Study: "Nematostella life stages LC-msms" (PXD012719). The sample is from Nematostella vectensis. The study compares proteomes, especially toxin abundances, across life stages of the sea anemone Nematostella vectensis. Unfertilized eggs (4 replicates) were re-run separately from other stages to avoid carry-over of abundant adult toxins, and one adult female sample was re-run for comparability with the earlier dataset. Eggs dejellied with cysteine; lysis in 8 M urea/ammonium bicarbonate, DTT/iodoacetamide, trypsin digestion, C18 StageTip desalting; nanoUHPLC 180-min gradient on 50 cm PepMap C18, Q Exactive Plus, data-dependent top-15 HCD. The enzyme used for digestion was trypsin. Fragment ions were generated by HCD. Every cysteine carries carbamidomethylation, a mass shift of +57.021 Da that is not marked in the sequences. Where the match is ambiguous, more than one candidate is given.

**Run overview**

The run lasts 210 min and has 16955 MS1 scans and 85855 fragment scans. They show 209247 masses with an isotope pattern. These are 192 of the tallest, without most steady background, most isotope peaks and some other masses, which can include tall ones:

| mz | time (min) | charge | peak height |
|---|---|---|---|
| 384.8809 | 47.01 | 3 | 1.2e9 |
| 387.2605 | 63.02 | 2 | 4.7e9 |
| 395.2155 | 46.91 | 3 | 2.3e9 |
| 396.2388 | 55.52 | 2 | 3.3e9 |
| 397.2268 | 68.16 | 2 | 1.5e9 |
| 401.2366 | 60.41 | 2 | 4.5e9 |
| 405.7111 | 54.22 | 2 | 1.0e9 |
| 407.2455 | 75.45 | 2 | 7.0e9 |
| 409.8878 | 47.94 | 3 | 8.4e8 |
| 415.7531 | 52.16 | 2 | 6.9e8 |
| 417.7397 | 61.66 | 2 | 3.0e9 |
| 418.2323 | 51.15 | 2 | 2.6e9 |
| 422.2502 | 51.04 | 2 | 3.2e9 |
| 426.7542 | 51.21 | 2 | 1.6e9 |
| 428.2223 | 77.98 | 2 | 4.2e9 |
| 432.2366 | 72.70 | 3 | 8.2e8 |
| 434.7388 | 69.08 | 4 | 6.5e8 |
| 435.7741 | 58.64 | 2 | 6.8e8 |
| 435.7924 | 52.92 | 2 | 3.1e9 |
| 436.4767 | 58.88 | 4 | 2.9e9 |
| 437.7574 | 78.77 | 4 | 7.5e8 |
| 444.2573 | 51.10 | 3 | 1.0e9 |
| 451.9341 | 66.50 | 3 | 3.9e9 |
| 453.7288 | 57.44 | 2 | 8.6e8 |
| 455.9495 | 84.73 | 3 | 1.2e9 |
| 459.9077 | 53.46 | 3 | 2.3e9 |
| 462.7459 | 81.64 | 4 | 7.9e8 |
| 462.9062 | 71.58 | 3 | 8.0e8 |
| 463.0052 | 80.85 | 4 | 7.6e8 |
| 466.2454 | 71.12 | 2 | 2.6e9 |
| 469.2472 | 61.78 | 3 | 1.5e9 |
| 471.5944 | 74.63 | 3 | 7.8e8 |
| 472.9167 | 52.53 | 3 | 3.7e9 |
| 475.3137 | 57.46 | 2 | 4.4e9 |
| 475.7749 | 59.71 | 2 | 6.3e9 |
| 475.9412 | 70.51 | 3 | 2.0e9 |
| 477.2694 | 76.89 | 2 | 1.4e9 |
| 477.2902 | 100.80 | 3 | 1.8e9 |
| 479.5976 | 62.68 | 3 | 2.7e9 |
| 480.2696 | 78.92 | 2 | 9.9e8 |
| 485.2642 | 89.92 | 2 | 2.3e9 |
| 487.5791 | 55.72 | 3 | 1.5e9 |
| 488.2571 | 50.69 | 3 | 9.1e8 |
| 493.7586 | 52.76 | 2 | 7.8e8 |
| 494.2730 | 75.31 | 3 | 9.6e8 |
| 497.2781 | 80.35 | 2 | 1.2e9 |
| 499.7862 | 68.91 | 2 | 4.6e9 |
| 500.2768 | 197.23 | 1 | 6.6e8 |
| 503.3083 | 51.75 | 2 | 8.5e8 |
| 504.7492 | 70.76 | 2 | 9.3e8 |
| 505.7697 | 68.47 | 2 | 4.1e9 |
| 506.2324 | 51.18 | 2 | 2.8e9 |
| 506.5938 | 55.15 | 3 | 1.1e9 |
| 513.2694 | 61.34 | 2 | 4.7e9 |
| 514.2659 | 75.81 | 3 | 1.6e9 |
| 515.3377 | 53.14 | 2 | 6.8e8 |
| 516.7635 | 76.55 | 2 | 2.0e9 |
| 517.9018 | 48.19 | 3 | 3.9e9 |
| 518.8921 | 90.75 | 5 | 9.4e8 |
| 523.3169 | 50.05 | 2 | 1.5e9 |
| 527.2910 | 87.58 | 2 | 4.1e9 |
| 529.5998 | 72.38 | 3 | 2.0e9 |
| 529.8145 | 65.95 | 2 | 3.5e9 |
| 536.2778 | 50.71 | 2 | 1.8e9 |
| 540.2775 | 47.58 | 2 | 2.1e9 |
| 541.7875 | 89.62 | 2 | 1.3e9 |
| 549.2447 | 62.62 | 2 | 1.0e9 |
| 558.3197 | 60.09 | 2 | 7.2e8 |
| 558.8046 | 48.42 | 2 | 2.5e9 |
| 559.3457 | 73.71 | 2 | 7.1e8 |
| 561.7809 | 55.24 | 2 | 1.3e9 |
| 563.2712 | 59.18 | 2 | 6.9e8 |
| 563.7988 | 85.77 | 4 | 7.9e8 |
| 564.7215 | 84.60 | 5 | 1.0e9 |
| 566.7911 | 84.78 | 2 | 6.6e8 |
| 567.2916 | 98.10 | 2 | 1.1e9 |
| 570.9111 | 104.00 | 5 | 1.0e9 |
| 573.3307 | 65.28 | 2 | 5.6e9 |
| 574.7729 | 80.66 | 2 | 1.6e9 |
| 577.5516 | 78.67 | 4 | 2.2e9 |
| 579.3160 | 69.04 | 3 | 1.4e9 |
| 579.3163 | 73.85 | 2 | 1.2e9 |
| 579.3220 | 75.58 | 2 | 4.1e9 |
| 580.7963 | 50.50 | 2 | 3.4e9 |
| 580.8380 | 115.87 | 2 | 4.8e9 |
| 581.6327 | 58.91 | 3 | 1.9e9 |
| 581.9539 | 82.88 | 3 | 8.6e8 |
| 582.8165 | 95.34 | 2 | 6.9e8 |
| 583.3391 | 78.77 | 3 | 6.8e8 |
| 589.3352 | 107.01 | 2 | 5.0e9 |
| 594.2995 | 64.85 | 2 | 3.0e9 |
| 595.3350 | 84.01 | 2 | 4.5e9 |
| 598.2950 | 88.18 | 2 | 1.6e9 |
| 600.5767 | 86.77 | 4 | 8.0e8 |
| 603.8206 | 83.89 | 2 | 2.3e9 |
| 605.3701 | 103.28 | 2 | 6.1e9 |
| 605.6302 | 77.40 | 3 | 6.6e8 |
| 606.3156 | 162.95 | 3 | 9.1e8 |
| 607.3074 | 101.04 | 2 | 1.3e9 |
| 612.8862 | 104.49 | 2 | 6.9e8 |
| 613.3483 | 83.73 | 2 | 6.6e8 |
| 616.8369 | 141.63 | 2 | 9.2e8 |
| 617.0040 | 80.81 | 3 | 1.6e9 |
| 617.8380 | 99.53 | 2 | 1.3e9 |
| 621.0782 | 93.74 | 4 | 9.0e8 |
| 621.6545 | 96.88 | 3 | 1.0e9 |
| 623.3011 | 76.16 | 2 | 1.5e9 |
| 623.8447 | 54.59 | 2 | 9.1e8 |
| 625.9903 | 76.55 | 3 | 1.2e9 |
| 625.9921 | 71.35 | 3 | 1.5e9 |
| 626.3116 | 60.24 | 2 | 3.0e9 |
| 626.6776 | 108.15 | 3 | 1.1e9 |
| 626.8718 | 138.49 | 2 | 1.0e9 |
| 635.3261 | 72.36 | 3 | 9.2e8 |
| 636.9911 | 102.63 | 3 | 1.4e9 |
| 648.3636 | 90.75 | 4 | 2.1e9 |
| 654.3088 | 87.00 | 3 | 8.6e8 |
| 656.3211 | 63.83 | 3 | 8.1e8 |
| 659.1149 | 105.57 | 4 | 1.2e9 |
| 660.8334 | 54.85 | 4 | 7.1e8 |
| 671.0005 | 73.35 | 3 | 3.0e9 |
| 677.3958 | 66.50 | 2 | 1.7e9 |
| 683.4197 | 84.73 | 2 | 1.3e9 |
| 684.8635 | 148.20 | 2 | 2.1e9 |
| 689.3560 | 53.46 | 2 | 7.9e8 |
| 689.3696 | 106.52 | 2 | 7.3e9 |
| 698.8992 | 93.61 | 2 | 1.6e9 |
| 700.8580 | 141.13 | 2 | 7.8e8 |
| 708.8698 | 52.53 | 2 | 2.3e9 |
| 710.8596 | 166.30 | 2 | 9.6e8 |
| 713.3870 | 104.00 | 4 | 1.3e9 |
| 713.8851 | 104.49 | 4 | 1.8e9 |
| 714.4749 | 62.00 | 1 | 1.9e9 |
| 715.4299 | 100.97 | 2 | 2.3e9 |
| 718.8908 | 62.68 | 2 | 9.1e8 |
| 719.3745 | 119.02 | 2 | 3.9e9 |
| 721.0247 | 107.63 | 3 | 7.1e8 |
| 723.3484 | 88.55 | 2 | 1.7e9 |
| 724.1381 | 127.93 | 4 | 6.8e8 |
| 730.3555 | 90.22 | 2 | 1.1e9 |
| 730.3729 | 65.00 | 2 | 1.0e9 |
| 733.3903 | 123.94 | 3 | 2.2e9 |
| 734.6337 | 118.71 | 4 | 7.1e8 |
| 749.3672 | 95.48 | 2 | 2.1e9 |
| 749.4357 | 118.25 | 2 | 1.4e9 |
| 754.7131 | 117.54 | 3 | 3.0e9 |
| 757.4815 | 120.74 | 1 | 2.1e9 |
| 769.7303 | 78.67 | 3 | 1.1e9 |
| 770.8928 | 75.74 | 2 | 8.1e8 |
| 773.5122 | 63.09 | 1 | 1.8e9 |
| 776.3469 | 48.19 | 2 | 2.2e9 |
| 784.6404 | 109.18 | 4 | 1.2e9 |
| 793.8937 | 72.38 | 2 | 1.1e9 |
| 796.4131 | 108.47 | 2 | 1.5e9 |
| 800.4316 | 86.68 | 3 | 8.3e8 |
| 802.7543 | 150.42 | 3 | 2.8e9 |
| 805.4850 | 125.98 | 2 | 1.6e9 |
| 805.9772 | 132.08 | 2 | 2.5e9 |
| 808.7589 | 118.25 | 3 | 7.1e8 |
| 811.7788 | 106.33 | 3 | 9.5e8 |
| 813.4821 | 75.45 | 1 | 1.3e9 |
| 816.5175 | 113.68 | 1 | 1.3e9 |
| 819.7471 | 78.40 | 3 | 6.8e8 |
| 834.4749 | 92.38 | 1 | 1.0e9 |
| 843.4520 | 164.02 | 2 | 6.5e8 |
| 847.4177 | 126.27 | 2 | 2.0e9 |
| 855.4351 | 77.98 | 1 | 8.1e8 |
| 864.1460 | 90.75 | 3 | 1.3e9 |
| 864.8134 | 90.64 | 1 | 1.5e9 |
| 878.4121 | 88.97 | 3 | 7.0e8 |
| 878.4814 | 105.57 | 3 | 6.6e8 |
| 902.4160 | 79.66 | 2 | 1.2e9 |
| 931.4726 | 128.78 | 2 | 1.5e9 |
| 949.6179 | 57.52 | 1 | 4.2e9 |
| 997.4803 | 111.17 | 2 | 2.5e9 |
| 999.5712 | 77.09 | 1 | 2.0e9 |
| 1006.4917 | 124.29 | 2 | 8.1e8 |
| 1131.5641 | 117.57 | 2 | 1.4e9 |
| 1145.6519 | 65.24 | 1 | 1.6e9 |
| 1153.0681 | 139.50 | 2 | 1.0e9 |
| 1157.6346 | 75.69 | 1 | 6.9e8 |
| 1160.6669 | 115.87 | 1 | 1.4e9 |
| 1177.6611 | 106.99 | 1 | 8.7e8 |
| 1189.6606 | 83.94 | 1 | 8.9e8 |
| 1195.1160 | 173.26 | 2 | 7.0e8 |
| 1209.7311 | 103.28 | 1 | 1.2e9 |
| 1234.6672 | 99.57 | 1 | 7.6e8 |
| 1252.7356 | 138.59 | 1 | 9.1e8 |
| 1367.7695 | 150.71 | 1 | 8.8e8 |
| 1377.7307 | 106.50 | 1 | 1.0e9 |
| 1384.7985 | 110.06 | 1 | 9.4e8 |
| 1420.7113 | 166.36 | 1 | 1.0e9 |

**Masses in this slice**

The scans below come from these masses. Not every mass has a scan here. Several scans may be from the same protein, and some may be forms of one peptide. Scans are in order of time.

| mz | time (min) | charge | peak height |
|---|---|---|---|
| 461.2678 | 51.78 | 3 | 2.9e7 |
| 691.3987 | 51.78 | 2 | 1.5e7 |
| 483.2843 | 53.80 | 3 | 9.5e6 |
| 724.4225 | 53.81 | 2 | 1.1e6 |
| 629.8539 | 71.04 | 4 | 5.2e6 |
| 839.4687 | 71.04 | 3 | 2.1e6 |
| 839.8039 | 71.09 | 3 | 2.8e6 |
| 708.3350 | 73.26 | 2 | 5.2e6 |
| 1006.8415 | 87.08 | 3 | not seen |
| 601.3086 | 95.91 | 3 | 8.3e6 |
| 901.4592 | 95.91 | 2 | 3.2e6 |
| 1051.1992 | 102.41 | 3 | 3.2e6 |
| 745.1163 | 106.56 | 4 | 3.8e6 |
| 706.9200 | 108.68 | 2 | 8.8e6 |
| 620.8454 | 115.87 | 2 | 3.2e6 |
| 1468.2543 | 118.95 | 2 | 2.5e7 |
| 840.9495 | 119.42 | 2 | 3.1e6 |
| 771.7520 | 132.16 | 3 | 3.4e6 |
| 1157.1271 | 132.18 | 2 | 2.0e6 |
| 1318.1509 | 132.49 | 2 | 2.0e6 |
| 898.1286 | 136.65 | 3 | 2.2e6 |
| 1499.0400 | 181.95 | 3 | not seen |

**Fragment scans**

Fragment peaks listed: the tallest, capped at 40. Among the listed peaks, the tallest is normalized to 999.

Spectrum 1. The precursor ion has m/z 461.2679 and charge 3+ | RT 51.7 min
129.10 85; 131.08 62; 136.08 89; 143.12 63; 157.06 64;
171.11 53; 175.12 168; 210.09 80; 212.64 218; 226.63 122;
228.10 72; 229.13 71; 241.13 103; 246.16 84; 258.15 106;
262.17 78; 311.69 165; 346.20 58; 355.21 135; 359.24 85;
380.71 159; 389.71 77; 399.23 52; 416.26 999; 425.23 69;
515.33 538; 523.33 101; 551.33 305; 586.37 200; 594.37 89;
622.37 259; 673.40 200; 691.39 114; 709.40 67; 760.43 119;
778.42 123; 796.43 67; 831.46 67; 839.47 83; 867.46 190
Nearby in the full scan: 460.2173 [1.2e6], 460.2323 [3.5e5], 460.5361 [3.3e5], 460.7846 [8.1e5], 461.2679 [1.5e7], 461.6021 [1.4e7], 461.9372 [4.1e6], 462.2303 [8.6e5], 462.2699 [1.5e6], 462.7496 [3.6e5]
Rank 1: TRPPVASSAVGLAR (very strong)
Source protein: Medium-chain specific acyl-CoA dehydrogenase, mitochondrial (NEMVEDRAFT_v1g125111, A7SNP7)
Annotated peaks: int. VA-28 (143.12), int. VA (171.11), y1 (175.12), b4^2 (226.63), y2-17 (229.13), b2-17 (241.13), y2 (246.16), b2 (258.15), b6^2 (311.69), b7-18^2 (346.20), b3 (355.21), y3 (359.24), b8-18^2 (389.71), y4-17 (399.23), y4 (416.26), b9-18^2 (425.23), y5 (515.33), a5 (523.33), b5 (551.33), y6 (586.37), a6 (594.37), b6 (622.37), y7 (673.40), b7-18 (691.39), b7 (709.40), y8 (760.43), b8-18 (778.42), b8 (796.43), y9 (831.46), a9 (839.47), b9 (867.46)

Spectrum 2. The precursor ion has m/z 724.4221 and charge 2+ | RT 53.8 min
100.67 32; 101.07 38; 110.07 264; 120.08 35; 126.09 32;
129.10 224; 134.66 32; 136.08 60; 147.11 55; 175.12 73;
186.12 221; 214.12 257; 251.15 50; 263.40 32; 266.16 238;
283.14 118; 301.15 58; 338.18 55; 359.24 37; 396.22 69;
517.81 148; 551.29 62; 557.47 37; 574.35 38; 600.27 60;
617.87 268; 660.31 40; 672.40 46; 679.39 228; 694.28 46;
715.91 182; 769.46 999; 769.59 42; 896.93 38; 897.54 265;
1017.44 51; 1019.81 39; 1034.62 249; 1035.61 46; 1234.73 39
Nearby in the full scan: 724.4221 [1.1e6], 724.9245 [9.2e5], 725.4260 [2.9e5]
Rank 1: NVSLHKPALEALR (very strong)
Source protein: RPN1 N-terminal domain-containing protein (NEMVEDRAFT_v1g156512, A8DVJ2)
Annotated peaks: imm(H) (110.07), y1 (175.12), a2 (186.12), b2 (214.12), int. LH (251.15), int. HK (266.16), b3-18 (283.14), b3 (301.15), y3 (359.24), b4-18 (396.22), y9^2 (517.81), b5 (551.29), y10^2 (574.35), y11^2 (617.87), y6 (672.40), b6 (679.39), precursor-17^2 (715.91), y7 (769.46), y11 (1234.73)

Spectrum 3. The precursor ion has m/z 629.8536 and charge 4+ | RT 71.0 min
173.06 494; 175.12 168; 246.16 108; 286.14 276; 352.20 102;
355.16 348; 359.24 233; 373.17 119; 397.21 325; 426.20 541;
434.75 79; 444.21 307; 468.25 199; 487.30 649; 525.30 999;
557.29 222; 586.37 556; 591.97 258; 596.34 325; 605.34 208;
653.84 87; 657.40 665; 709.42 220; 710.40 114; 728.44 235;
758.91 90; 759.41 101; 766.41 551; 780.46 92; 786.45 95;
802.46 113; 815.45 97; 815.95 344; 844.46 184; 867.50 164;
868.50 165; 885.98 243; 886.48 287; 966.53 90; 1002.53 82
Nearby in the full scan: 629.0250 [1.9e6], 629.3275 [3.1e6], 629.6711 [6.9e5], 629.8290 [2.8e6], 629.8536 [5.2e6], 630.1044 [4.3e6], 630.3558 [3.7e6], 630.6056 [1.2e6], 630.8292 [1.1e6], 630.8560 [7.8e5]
Rank 1: LGAKPGETVLVHGASGGVGTAAVQIAR (strong)
Source protein: Enoyl reductase (ER) domain-containing protein (NEMVEDRAFT_v1g130055, A7SSL9)
Annotated peaks: y1 (175.12), y2 (246.16), y3 (359.24), y9-18^2 (434.75), y4 (487.30), y5 (586.37), y6 (657.40), y7 (728.44), b17^2 (766.41), b18^2 (815.95), b19^2 (844.46), y9-18 (868.50), b20-18^2 (885.98), b20-18^2 iso1 (886.48)

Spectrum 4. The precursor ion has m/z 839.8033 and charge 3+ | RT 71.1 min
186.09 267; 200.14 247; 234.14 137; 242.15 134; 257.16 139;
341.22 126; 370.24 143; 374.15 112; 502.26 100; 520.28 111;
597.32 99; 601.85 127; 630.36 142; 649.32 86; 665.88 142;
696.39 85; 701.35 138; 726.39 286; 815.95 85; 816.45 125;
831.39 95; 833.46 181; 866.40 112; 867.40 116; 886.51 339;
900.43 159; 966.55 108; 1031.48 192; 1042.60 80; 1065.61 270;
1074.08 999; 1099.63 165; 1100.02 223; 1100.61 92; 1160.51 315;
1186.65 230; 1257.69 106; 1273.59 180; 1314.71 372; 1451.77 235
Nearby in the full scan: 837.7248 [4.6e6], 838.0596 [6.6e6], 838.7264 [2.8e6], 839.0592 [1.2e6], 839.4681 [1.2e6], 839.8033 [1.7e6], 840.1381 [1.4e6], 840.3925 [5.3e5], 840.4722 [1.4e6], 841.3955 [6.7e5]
Rank 1: LGAKPGETVLVHGASGGVGTAAVQIAR via the M+1 peak (strong)
Source protein: Enoyl reductase (ER) domain-containing protein (NEMVEDRAFT_v1g130055, A7SSL9)
Annotated peaks: int. AK (200.14), b3 (242.15), int. GAK (257.16), int. VQI (341.22), b4 (370.24), int. PGETVL (597.32), b12^2 (601.85), b13^2 (630.36), b14^2 (665.88), y16^2 (726.39), b18^2 (815.95), b18^2 iso1 (816.45), precursor-18^3 (833.46), y9 (886.51), b10 (966.55), y11 (1042.60), b11 (1065.61), y23^2 (1074.08), y12 (1099.63), y13 (1186.65), y14 (1257.69), y15 (1314.71), y16 (1451.77)

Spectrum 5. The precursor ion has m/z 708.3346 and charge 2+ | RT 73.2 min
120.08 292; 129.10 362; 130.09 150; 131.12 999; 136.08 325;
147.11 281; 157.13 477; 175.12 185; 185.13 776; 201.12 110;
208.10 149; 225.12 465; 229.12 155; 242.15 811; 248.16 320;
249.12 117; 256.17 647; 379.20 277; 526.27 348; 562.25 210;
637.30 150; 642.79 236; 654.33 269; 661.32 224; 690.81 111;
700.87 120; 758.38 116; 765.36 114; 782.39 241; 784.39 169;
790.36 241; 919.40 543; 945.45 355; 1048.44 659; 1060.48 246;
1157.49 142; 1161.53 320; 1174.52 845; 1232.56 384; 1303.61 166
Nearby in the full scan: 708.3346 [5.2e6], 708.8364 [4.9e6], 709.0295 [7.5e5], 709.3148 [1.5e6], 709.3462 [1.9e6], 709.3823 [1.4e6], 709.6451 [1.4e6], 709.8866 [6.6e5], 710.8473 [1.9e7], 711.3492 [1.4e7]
Rank 1: LQNDYQQFMTK (very strong)
Source protein: Prefoldin subunit 6 (NEMVEDRAFT_v1g248362, A7T0K8)
Annotated peaks: imm(F) (120.08), y1-18 (129.10), y1-17 (130.09), imm(Y) (136.08), y1 (147.11), b2-17 (225.12), b2 (242.15), y2 (248.16), y3 (379.20), y4 (526.27), y5-17 (637.30), y10-18^2 (642.79), y5 (654.33), y6-17 (765.36), y6 (782.39), y7 (945.45), y8 (1060.48), y9-17 (1157.49), y9 (1174.52)

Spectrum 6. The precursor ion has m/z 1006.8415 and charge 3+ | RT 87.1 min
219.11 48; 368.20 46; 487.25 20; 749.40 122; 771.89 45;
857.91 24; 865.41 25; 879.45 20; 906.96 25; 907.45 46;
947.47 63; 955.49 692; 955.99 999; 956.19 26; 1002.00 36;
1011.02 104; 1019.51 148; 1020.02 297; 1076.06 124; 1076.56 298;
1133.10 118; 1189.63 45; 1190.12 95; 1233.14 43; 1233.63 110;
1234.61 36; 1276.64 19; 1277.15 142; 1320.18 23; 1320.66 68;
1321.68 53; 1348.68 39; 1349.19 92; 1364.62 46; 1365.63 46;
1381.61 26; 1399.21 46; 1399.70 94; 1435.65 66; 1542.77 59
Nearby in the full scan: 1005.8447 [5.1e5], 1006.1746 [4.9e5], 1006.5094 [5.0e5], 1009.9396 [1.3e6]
Rank 1: not identified

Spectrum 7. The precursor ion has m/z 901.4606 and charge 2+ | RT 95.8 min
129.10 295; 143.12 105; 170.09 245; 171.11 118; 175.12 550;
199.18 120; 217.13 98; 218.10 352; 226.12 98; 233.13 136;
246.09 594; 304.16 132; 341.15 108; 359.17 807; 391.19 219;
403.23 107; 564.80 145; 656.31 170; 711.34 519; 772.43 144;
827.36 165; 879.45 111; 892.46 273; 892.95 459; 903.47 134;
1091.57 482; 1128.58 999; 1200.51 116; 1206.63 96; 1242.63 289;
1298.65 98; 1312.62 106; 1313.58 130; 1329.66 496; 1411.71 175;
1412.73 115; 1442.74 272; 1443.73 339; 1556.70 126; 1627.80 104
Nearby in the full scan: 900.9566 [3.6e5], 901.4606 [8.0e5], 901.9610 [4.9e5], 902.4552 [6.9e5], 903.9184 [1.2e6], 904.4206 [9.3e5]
Rank 1: GPVREGDMLTLLESER (strong)
Source protein: Small ribosomal subunit protein eS28 (NEMVEDRAFT_v1g149719, A7T856)
Annotated peaks: y1 (175.12), y2 (304.16), y3 (391.19), b7 (711.34), precursor-18^2 (892.46), precursor-17^2 (892.95), y9 (1091.57), b13 (1411.71), b15 (1627.80)
Apparently also in the isolation window: NMILSNPQMQQLVER (2+), giving b2 (246.09), b3 (359.17), y3 (403.23), y6 (772.43), y7 (903.47), y9 (1128.58), y10 (1242.63), y11 (1329.66), y12 (1442.74)

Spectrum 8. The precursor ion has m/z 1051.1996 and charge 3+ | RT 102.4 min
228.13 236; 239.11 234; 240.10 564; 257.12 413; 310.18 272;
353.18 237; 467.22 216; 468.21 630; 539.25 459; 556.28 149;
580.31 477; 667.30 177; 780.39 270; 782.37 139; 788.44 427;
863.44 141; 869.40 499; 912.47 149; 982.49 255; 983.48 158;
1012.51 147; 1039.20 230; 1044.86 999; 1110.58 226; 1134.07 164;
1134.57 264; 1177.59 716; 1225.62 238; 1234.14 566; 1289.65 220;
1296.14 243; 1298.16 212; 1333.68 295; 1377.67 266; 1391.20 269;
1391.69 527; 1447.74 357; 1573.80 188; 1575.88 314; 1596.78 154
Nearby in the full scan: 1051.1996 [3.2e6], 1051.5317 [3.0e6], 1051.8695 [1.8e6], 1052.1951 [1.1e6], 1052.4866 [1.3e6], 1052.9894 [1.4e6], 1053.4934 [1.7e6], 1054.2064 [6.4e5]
Rank 1: QQLDAQLSENTVVKEELDKISSDGNVYK via the M+1 peak (very strong)
Source protein: Prefoldin subunit 6 (NEMVEDRAFT_v1g248362, A7T0K8)
Annotated peaks: b2-18 (239.11), b2-17 (240.10), b2 (257.12), y2 (310.18), b3-17 (353.18), b4-18 (467.22), b4-17 (468.21), b5-17 (539.25), b5 (556.28), y5 (580.31), b6-17 (667.30), b7-17 (780.39), y7 (782.37), y8 (869.40), y16^2 (912.47), y9 (982.49), precursor-18^3 (1044.86), y10 (1110.58), y20^2 (1134.07), y20^2 iso1 (1134.57), y21^2 (1177.59), y11 (1225.62), y22^2 (1234.14), y23-17^2 (1289.65), y23^2 (1298.16), y24^2 (1333.68), y25^2 (1391.20), y25^2 iso1 (1391.69), y26^2 (1447.74), y14 (1596.78)

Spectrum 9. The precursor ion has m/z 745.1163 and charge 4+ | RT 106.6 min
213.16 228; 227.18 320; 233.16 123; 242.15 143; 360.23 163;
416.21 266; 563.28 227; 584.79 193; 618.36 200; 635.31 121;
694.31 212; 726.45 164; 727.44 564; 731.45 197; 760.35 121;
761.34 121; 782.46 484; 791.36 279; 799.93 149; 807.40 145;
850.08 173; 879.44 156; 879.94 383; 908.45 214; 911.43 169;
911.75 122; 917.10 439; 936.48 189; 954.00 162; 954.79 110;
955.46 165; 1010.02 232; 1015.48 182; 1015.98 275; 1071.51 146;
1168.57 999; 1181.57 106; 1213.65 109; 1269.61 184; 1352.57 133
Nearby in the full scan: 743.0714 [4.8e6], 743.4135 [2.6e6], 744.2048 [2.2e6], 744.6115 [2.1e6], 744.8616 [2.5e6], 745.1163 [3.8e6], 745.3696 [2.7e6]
Rank 1: LLSDGQGFKPESFGDKTPYTIMFGPDK via the M+2 peak (moderate); alternatively LLSDGQ[Deamidated]GFKPESFGDKTPYTIMFGPDK via the M+1 peak (very weak)
The 1 Da shift has two readings: isotope or deamidation.
Source protein: Calnexin (NEMVEDRAFT_v1g80092, A7RFV3)
Annotated peaks (best match): b2 (227.18), y4 (416.21), y5 (563.28), y10^2 (584.79), y11^2 (635.31), y7 (807.40), y8 (908.45), y25^3 (917.10), y26^3 (954.79), y18^2 (1015.48), y18^2 iso1 (1015.98), y9 (1071.51), y10 (1168.57), y21^2 (1181.57), y11 (1269.61)

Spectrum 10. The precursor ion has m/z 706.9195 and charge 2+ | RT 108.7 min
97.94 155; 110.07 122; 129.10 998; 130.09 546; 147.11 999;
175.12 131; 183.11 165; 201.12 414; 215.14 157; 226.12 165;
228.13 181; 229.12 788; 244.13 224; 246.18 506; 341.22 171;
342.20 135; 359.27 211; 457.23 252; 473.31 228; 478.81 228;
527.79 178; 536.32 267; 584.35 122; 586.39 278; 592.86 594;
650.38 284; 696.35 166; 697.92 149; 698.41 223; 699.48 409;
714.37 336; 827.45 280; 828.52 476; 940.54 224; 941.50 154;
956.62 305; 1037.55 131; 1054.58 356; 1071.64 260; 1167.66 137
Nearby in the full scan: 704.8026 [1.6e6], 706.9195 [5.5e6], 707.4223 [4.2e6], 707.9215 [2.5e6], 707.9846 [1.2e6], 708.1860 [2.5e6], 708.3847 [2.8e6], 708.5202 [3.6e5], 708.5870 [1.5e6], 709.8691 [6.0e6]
Rank 1: LDLDKEIINLVK (moderate)
Annotated peaks: y1-18 (129.10), y1-17 (130.09), y1 (147.11), a2 (201.12), int. IN (228.13), b2 (229.12), int. DK (244.13), y2 (246.18), int. IIN (341.22), b3 (342.20), y3 (359.27), b4 (457.23), y4 (473.31), y8^2 (478.81), b9^2 (527.79), y9^2 (536.32), y5 (586.39), y10^2 (592.86), y11^2 (650.38), b6-18 (696.35), precursor-18^2 (697.92), precursor-17^2 (698.41), y6 (699.48), b6 (714.37), b7 (827.45), y7 (828.52), b8 (940.54), y8 (956.62), b9-17 (1037.55), b9 (1054.58), y9 (1071.64), b10 (1167.66)

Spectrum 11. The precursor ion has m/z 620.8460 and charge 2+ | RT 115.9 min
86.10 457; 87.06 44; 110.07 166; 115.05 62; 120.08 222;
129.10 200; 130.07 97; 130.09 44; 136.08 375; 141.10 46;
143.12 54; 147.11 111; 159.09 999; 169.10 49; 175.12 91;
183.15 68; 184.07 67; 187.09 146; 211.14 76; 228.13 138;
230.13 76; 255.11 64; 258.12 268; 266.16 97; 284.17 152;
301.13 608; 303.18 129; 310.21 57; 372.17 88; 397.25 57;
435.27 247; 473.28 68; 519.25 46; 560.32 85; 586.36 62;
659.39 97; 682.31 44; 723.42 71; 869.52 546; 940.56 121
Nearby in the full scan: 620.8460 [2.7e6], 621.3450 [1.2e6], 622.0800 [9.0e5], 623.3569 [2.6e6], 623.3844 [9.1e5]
Rank 1: no reliable match

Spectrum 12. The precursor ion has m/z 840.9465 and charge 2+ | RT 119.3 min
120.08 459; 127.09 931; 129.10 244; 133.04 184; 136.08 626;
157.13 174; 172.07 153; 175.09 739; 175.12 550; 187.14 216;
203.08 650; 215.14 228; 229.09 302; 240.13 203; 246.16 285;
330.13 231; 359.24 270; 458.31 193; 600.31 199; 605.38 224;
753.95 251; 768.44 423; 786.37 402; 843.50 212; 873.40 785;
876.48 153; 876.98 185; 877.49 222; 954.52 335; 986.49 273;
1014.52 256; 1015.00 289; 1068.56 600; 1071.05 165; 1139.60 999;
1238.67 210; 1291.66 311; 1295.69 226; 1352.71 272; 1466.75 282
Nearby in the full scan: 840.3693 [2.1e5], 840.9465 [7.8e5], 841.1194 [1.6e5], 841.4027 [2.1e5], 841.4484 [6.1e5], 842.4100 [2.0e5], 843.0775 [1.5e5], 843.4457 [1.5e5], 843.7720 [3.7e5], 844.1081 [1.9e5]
Rank 1: ITNGGVANWYFVLAR (very strong)
Source protein: Medium-chain specific acyl-CoA dehydrogenase, mitochondrial (NEMVEDRAFT_v1g125111, A7SNP7)
Annotated peaks: imm(F) (120.08), imm(Y) (136.08), int. NG (172.07), y1 (175.12), a2 (187.14), b2 (215.14), int. NGG (229.09), y2 (246.16), y3 (359.24), y4 (458.31), y5 (605.38), y6 (768.44), y7 (954.52), y8 (1068.56), y9 (1139.60), y10 (1238.67), y11 (1295.69), y12 (1352.71), y13 (1466.75)

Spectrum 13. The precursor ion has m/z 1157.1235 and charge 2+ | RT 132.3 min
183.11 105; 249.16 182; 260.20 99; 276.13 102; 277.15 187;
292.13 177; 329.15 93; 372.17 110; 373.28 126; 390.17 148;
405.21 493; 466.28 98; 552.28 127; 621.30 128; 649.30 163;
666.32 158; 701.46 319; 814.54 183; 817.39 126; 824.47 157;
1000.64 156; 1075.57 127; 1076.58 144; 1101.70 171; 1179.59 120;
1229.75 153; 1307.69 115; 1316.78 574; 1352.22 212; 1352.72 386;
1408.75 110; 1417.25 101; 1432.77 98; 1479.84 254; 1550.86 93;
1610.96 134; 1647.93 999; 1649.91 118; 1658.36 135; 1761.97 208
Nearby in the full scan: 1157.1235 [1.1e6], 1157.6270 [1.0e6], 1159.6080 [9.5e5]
Rank 1: LYQFNPAYSQTSVISQILLK (very strong)
Source protein: Eukaryotic translation initiation factor 3 subunit K (v1g170558, A7SGZ5)
Annotated peaks: a2 (249.16), y2 (260.20), int. QF (276.13), b2 (277.15), int. YQ (292.13), y3 (373.28), int. QFN (390.17), b3 (405.21), b4 (552.28), b5-17 (649.30), b5 (666.32), y6 (701.46), y7 (814.54), b7-17 (817.39), y15^2 (824.47), y9 (1000.64), y10 (1101.70), y11 (1229.75), y12 (1316.78), y13 (1479.84), y15 (1647.93), y16 (1761.97)

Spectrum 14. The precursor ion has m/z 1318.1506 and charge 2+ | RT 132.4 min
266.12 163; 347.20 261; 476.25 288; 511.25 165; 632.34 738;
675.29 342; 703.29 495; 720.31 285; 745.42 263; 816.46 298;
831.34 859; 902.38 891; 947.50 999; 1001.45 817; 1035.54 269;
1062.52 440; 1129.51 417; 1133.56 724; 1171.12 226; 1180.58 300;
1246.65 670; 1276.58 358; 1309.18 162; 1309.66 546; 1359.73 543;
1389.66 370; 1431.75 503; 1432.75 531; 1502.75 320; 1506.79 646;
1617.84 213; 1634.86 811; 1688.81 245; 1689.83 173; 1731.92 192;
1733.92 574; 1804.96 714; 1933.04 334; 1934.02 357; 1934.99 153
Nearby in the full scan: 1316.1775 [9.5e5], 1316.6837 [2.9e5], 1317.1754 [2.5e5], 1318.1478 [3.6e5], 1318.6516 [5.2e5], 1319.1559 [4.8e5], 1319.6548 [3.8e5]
Rank 1: YICEHQAVQFLLADMAIGVETAR (very strong)
Source protein: Medium-chain specific acyl-CoA dehydrogenase, mitochondrial (NEMVEDRAFT_v1g125111, A7SNP7)
Annotated peaks: int. HQ (266.12), y3 (347.20), y4 (476.25), y6 (632.34), a5 (675.29), b5 (703.29), y7 (745.42), y8 (816.46), b6 (831.34), b7 (902.38), y9 (947.50), b8 (1001.45), y19^2 (1035.54), y10 (1062.52), b9 (1129.51), y11 (1133.56), y12 (1246.65), b10 (1276.58), y13 (1359.73), b11 (1389.66), b12 (1502.75), y14 (1506.79), y15-17 (1617.84), y15 (1634.86), b14 (1688.81), y16 (1733.92), y17 (1804.96)

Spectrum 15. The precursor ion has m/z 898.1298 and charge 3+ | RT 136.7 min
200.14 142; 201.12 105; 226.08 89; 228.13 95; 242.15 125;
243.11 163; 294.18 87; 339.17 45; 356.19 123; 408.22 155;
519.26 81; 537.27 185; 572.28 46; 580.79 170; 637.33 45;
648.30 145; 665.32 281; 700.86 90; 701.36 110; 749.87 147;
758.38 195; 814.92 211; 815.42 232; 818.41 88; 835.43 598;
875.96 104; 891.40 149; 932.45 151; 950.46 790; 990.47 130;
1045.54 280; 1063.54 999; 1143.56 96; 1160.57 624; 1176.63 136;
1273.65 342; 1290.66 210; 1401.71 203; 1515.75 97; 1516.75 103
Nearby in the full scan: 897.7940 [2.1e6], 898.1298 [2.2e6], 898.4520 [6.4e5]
Rank 1: GIVNYRDNLDLQNIIDGIQENFK via the M+1 peak (very strong)
Source protein: Tetraspanin (NEMVEDRAFT_v1g106390, A7S6C1)
Annotated peaks: int. NL-28 (200.14), int. NL (228.13), int. LQ (242.15), int. QN (243.11), y2 (294.18), int. LQN (356.19), y3 (408.22), y4-18 (519.26), y4 (537.27), b10-17^2 (572.28), b10^2 (580.79), b11^2 (637.33), y5-17 (648.30), y5 (665.32), y12-18^2 (700.86), b12^2 (701.36), b13-17^2 (749.87), b13^2 (758.38), b14^2 (814.92), b14^2 iso1 (815.42), b7 (818.41), y7 (835.43), b8 (932.45), y8 (950.46), b9 (1045.54), y9 (1063.54), b10-17 (1143.56), b10 (1160.57), y10 (1176.63), b11 (1273.65), y11 (1290.66), b12 (1401.71), b13 (1515.75), b13 iso1 (1516.75)

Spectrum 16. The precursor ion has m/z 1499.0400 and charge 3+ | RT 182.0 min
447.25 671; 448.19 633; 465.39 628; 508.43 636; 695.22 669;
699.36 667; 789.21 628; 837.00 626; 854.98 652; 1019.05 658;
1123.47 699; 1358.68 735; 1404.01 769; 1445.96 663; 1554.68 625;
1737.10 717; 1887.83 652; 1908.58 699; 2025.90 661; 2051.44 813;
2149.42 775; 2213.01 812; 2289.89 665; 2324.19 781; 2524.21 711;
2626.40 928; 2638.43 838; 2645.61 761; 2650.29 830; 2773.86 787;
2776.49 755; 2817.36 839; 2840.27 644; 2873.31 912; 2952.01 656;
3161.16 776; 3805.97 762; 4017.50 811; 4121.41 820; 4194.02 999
Rank 1: unknown

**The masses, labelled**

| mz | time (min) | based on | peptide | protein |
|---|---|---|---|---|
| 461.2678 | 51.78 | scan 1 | TRPPVASSAVGLAR | Medium-chain specific acyl-CoA dehydrogenase, mitochondrial (A7SNP7) |
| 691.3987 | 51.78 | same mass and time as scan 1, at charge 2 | TRPPVASSAVGLAR | Medium-chain specific acyl-CoA dehydrogenase, mitochondrial (A7SNP7) |
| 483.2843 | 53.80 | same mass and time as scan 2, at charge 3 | NVSLHKPALEALR | RPN1 N-terminal domain-containing protein (A8DVJ2) |
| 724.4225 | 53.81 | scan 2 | NVSLHKPALEALR | RPN1 N-terminal domain-containing protein (A8DVJ2) |
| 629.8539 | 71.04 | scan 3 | LGAKPGETVLVHGASGGVGTAAVQIAR | Enoyl reductase (ER) domain-containing protein (A7SSL9) |
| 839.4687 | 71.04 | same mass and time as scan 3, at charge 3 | LGAKPGETVLVHGASGGVGTAAVQIAR | Enoyl reductase (ER) domain-containing protein (A7SSL9) |
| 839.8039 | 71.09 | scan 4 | LGAKPGETVLVHGASGGVGTAAVQIAR via the M+1 peak | Enoyl reductase (ER) domain-containing protein (A7SSL9) |
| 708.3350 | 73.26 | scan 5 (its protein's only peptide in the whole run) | LQNDYQQFMTK | Prefoldin subunit 6 (A7T0K8) (rests on one peptide) |
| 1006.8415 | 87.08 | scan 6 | unassigned | - |
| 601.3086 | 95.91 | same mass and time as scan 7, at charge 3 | GPVREGDMLTLLESER | Small ribosomal subunit protein eS28 (A7T856) |
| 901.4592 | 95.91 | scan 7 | GPVREGDMLTLLESER | Small ribosomal subunit protein eS28 (A7T856) |
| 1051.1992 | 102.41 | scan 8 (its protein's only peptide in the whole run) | QQLDAQLSENTVVKEELDKISSDGNVYK via the M+1 peak | Prefoldin subunit 6 (A7T0K8) (rests on one peptide) |
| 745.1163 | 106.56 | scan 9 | LLSDGQGFKPESFGDKTPYTIMFGPDK via the M+2 peak (uncertain) | Calnexin (A7RFV3) |
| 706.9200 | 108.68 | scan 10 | LDLDKEIINLVK (uncertain) | - |
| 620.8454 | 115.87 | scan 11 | unassigned | - |
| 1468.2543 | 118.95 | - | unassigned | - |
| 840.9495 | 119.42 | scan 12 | ITNGGVANWYFVLAR | Medium-chain specific acyl-CoA dehydrogenase, mitochondrial (A7SNP7) |
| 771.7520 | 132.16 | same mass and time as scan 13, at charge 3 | LYQFNPAYSQTSVISQILLK | v1g170558 |
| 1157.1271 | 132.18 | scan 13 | LYQFNPAYSQTSVISQILLK | v1g170558 |
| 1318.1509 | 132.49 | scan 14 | YICEHQAVQFLLADMAIGVETAR | Medium-chain specific acyl-CoA dehydrogenase, mitochondrial (A7SNP7) |
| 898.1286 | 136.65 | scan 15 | GIVNYRDNLDLQNIIDGIQENFK via the M+1 peak | Tetraspanin (A7S6C1) |
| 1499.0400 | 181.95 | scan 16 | unassigned | - |

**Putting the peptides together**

- Scans 1, 12 and 14: 3 peptides of Medium-chain specific acyl-CoA dehydrogenase, mitochondrial (NEMVEDRAFT_v1g125111, A7SNP7). These scans cover residues 161-175, 247-260 and 279-301 of its 392 residues.
- Scans 5 and 8: 2 peptides of Prefoldin subunit 6 (NEMVEDRAFT_v1g248362, A7T0K8). These scans cover residues 34-61 and 114-124 of its 129 residues.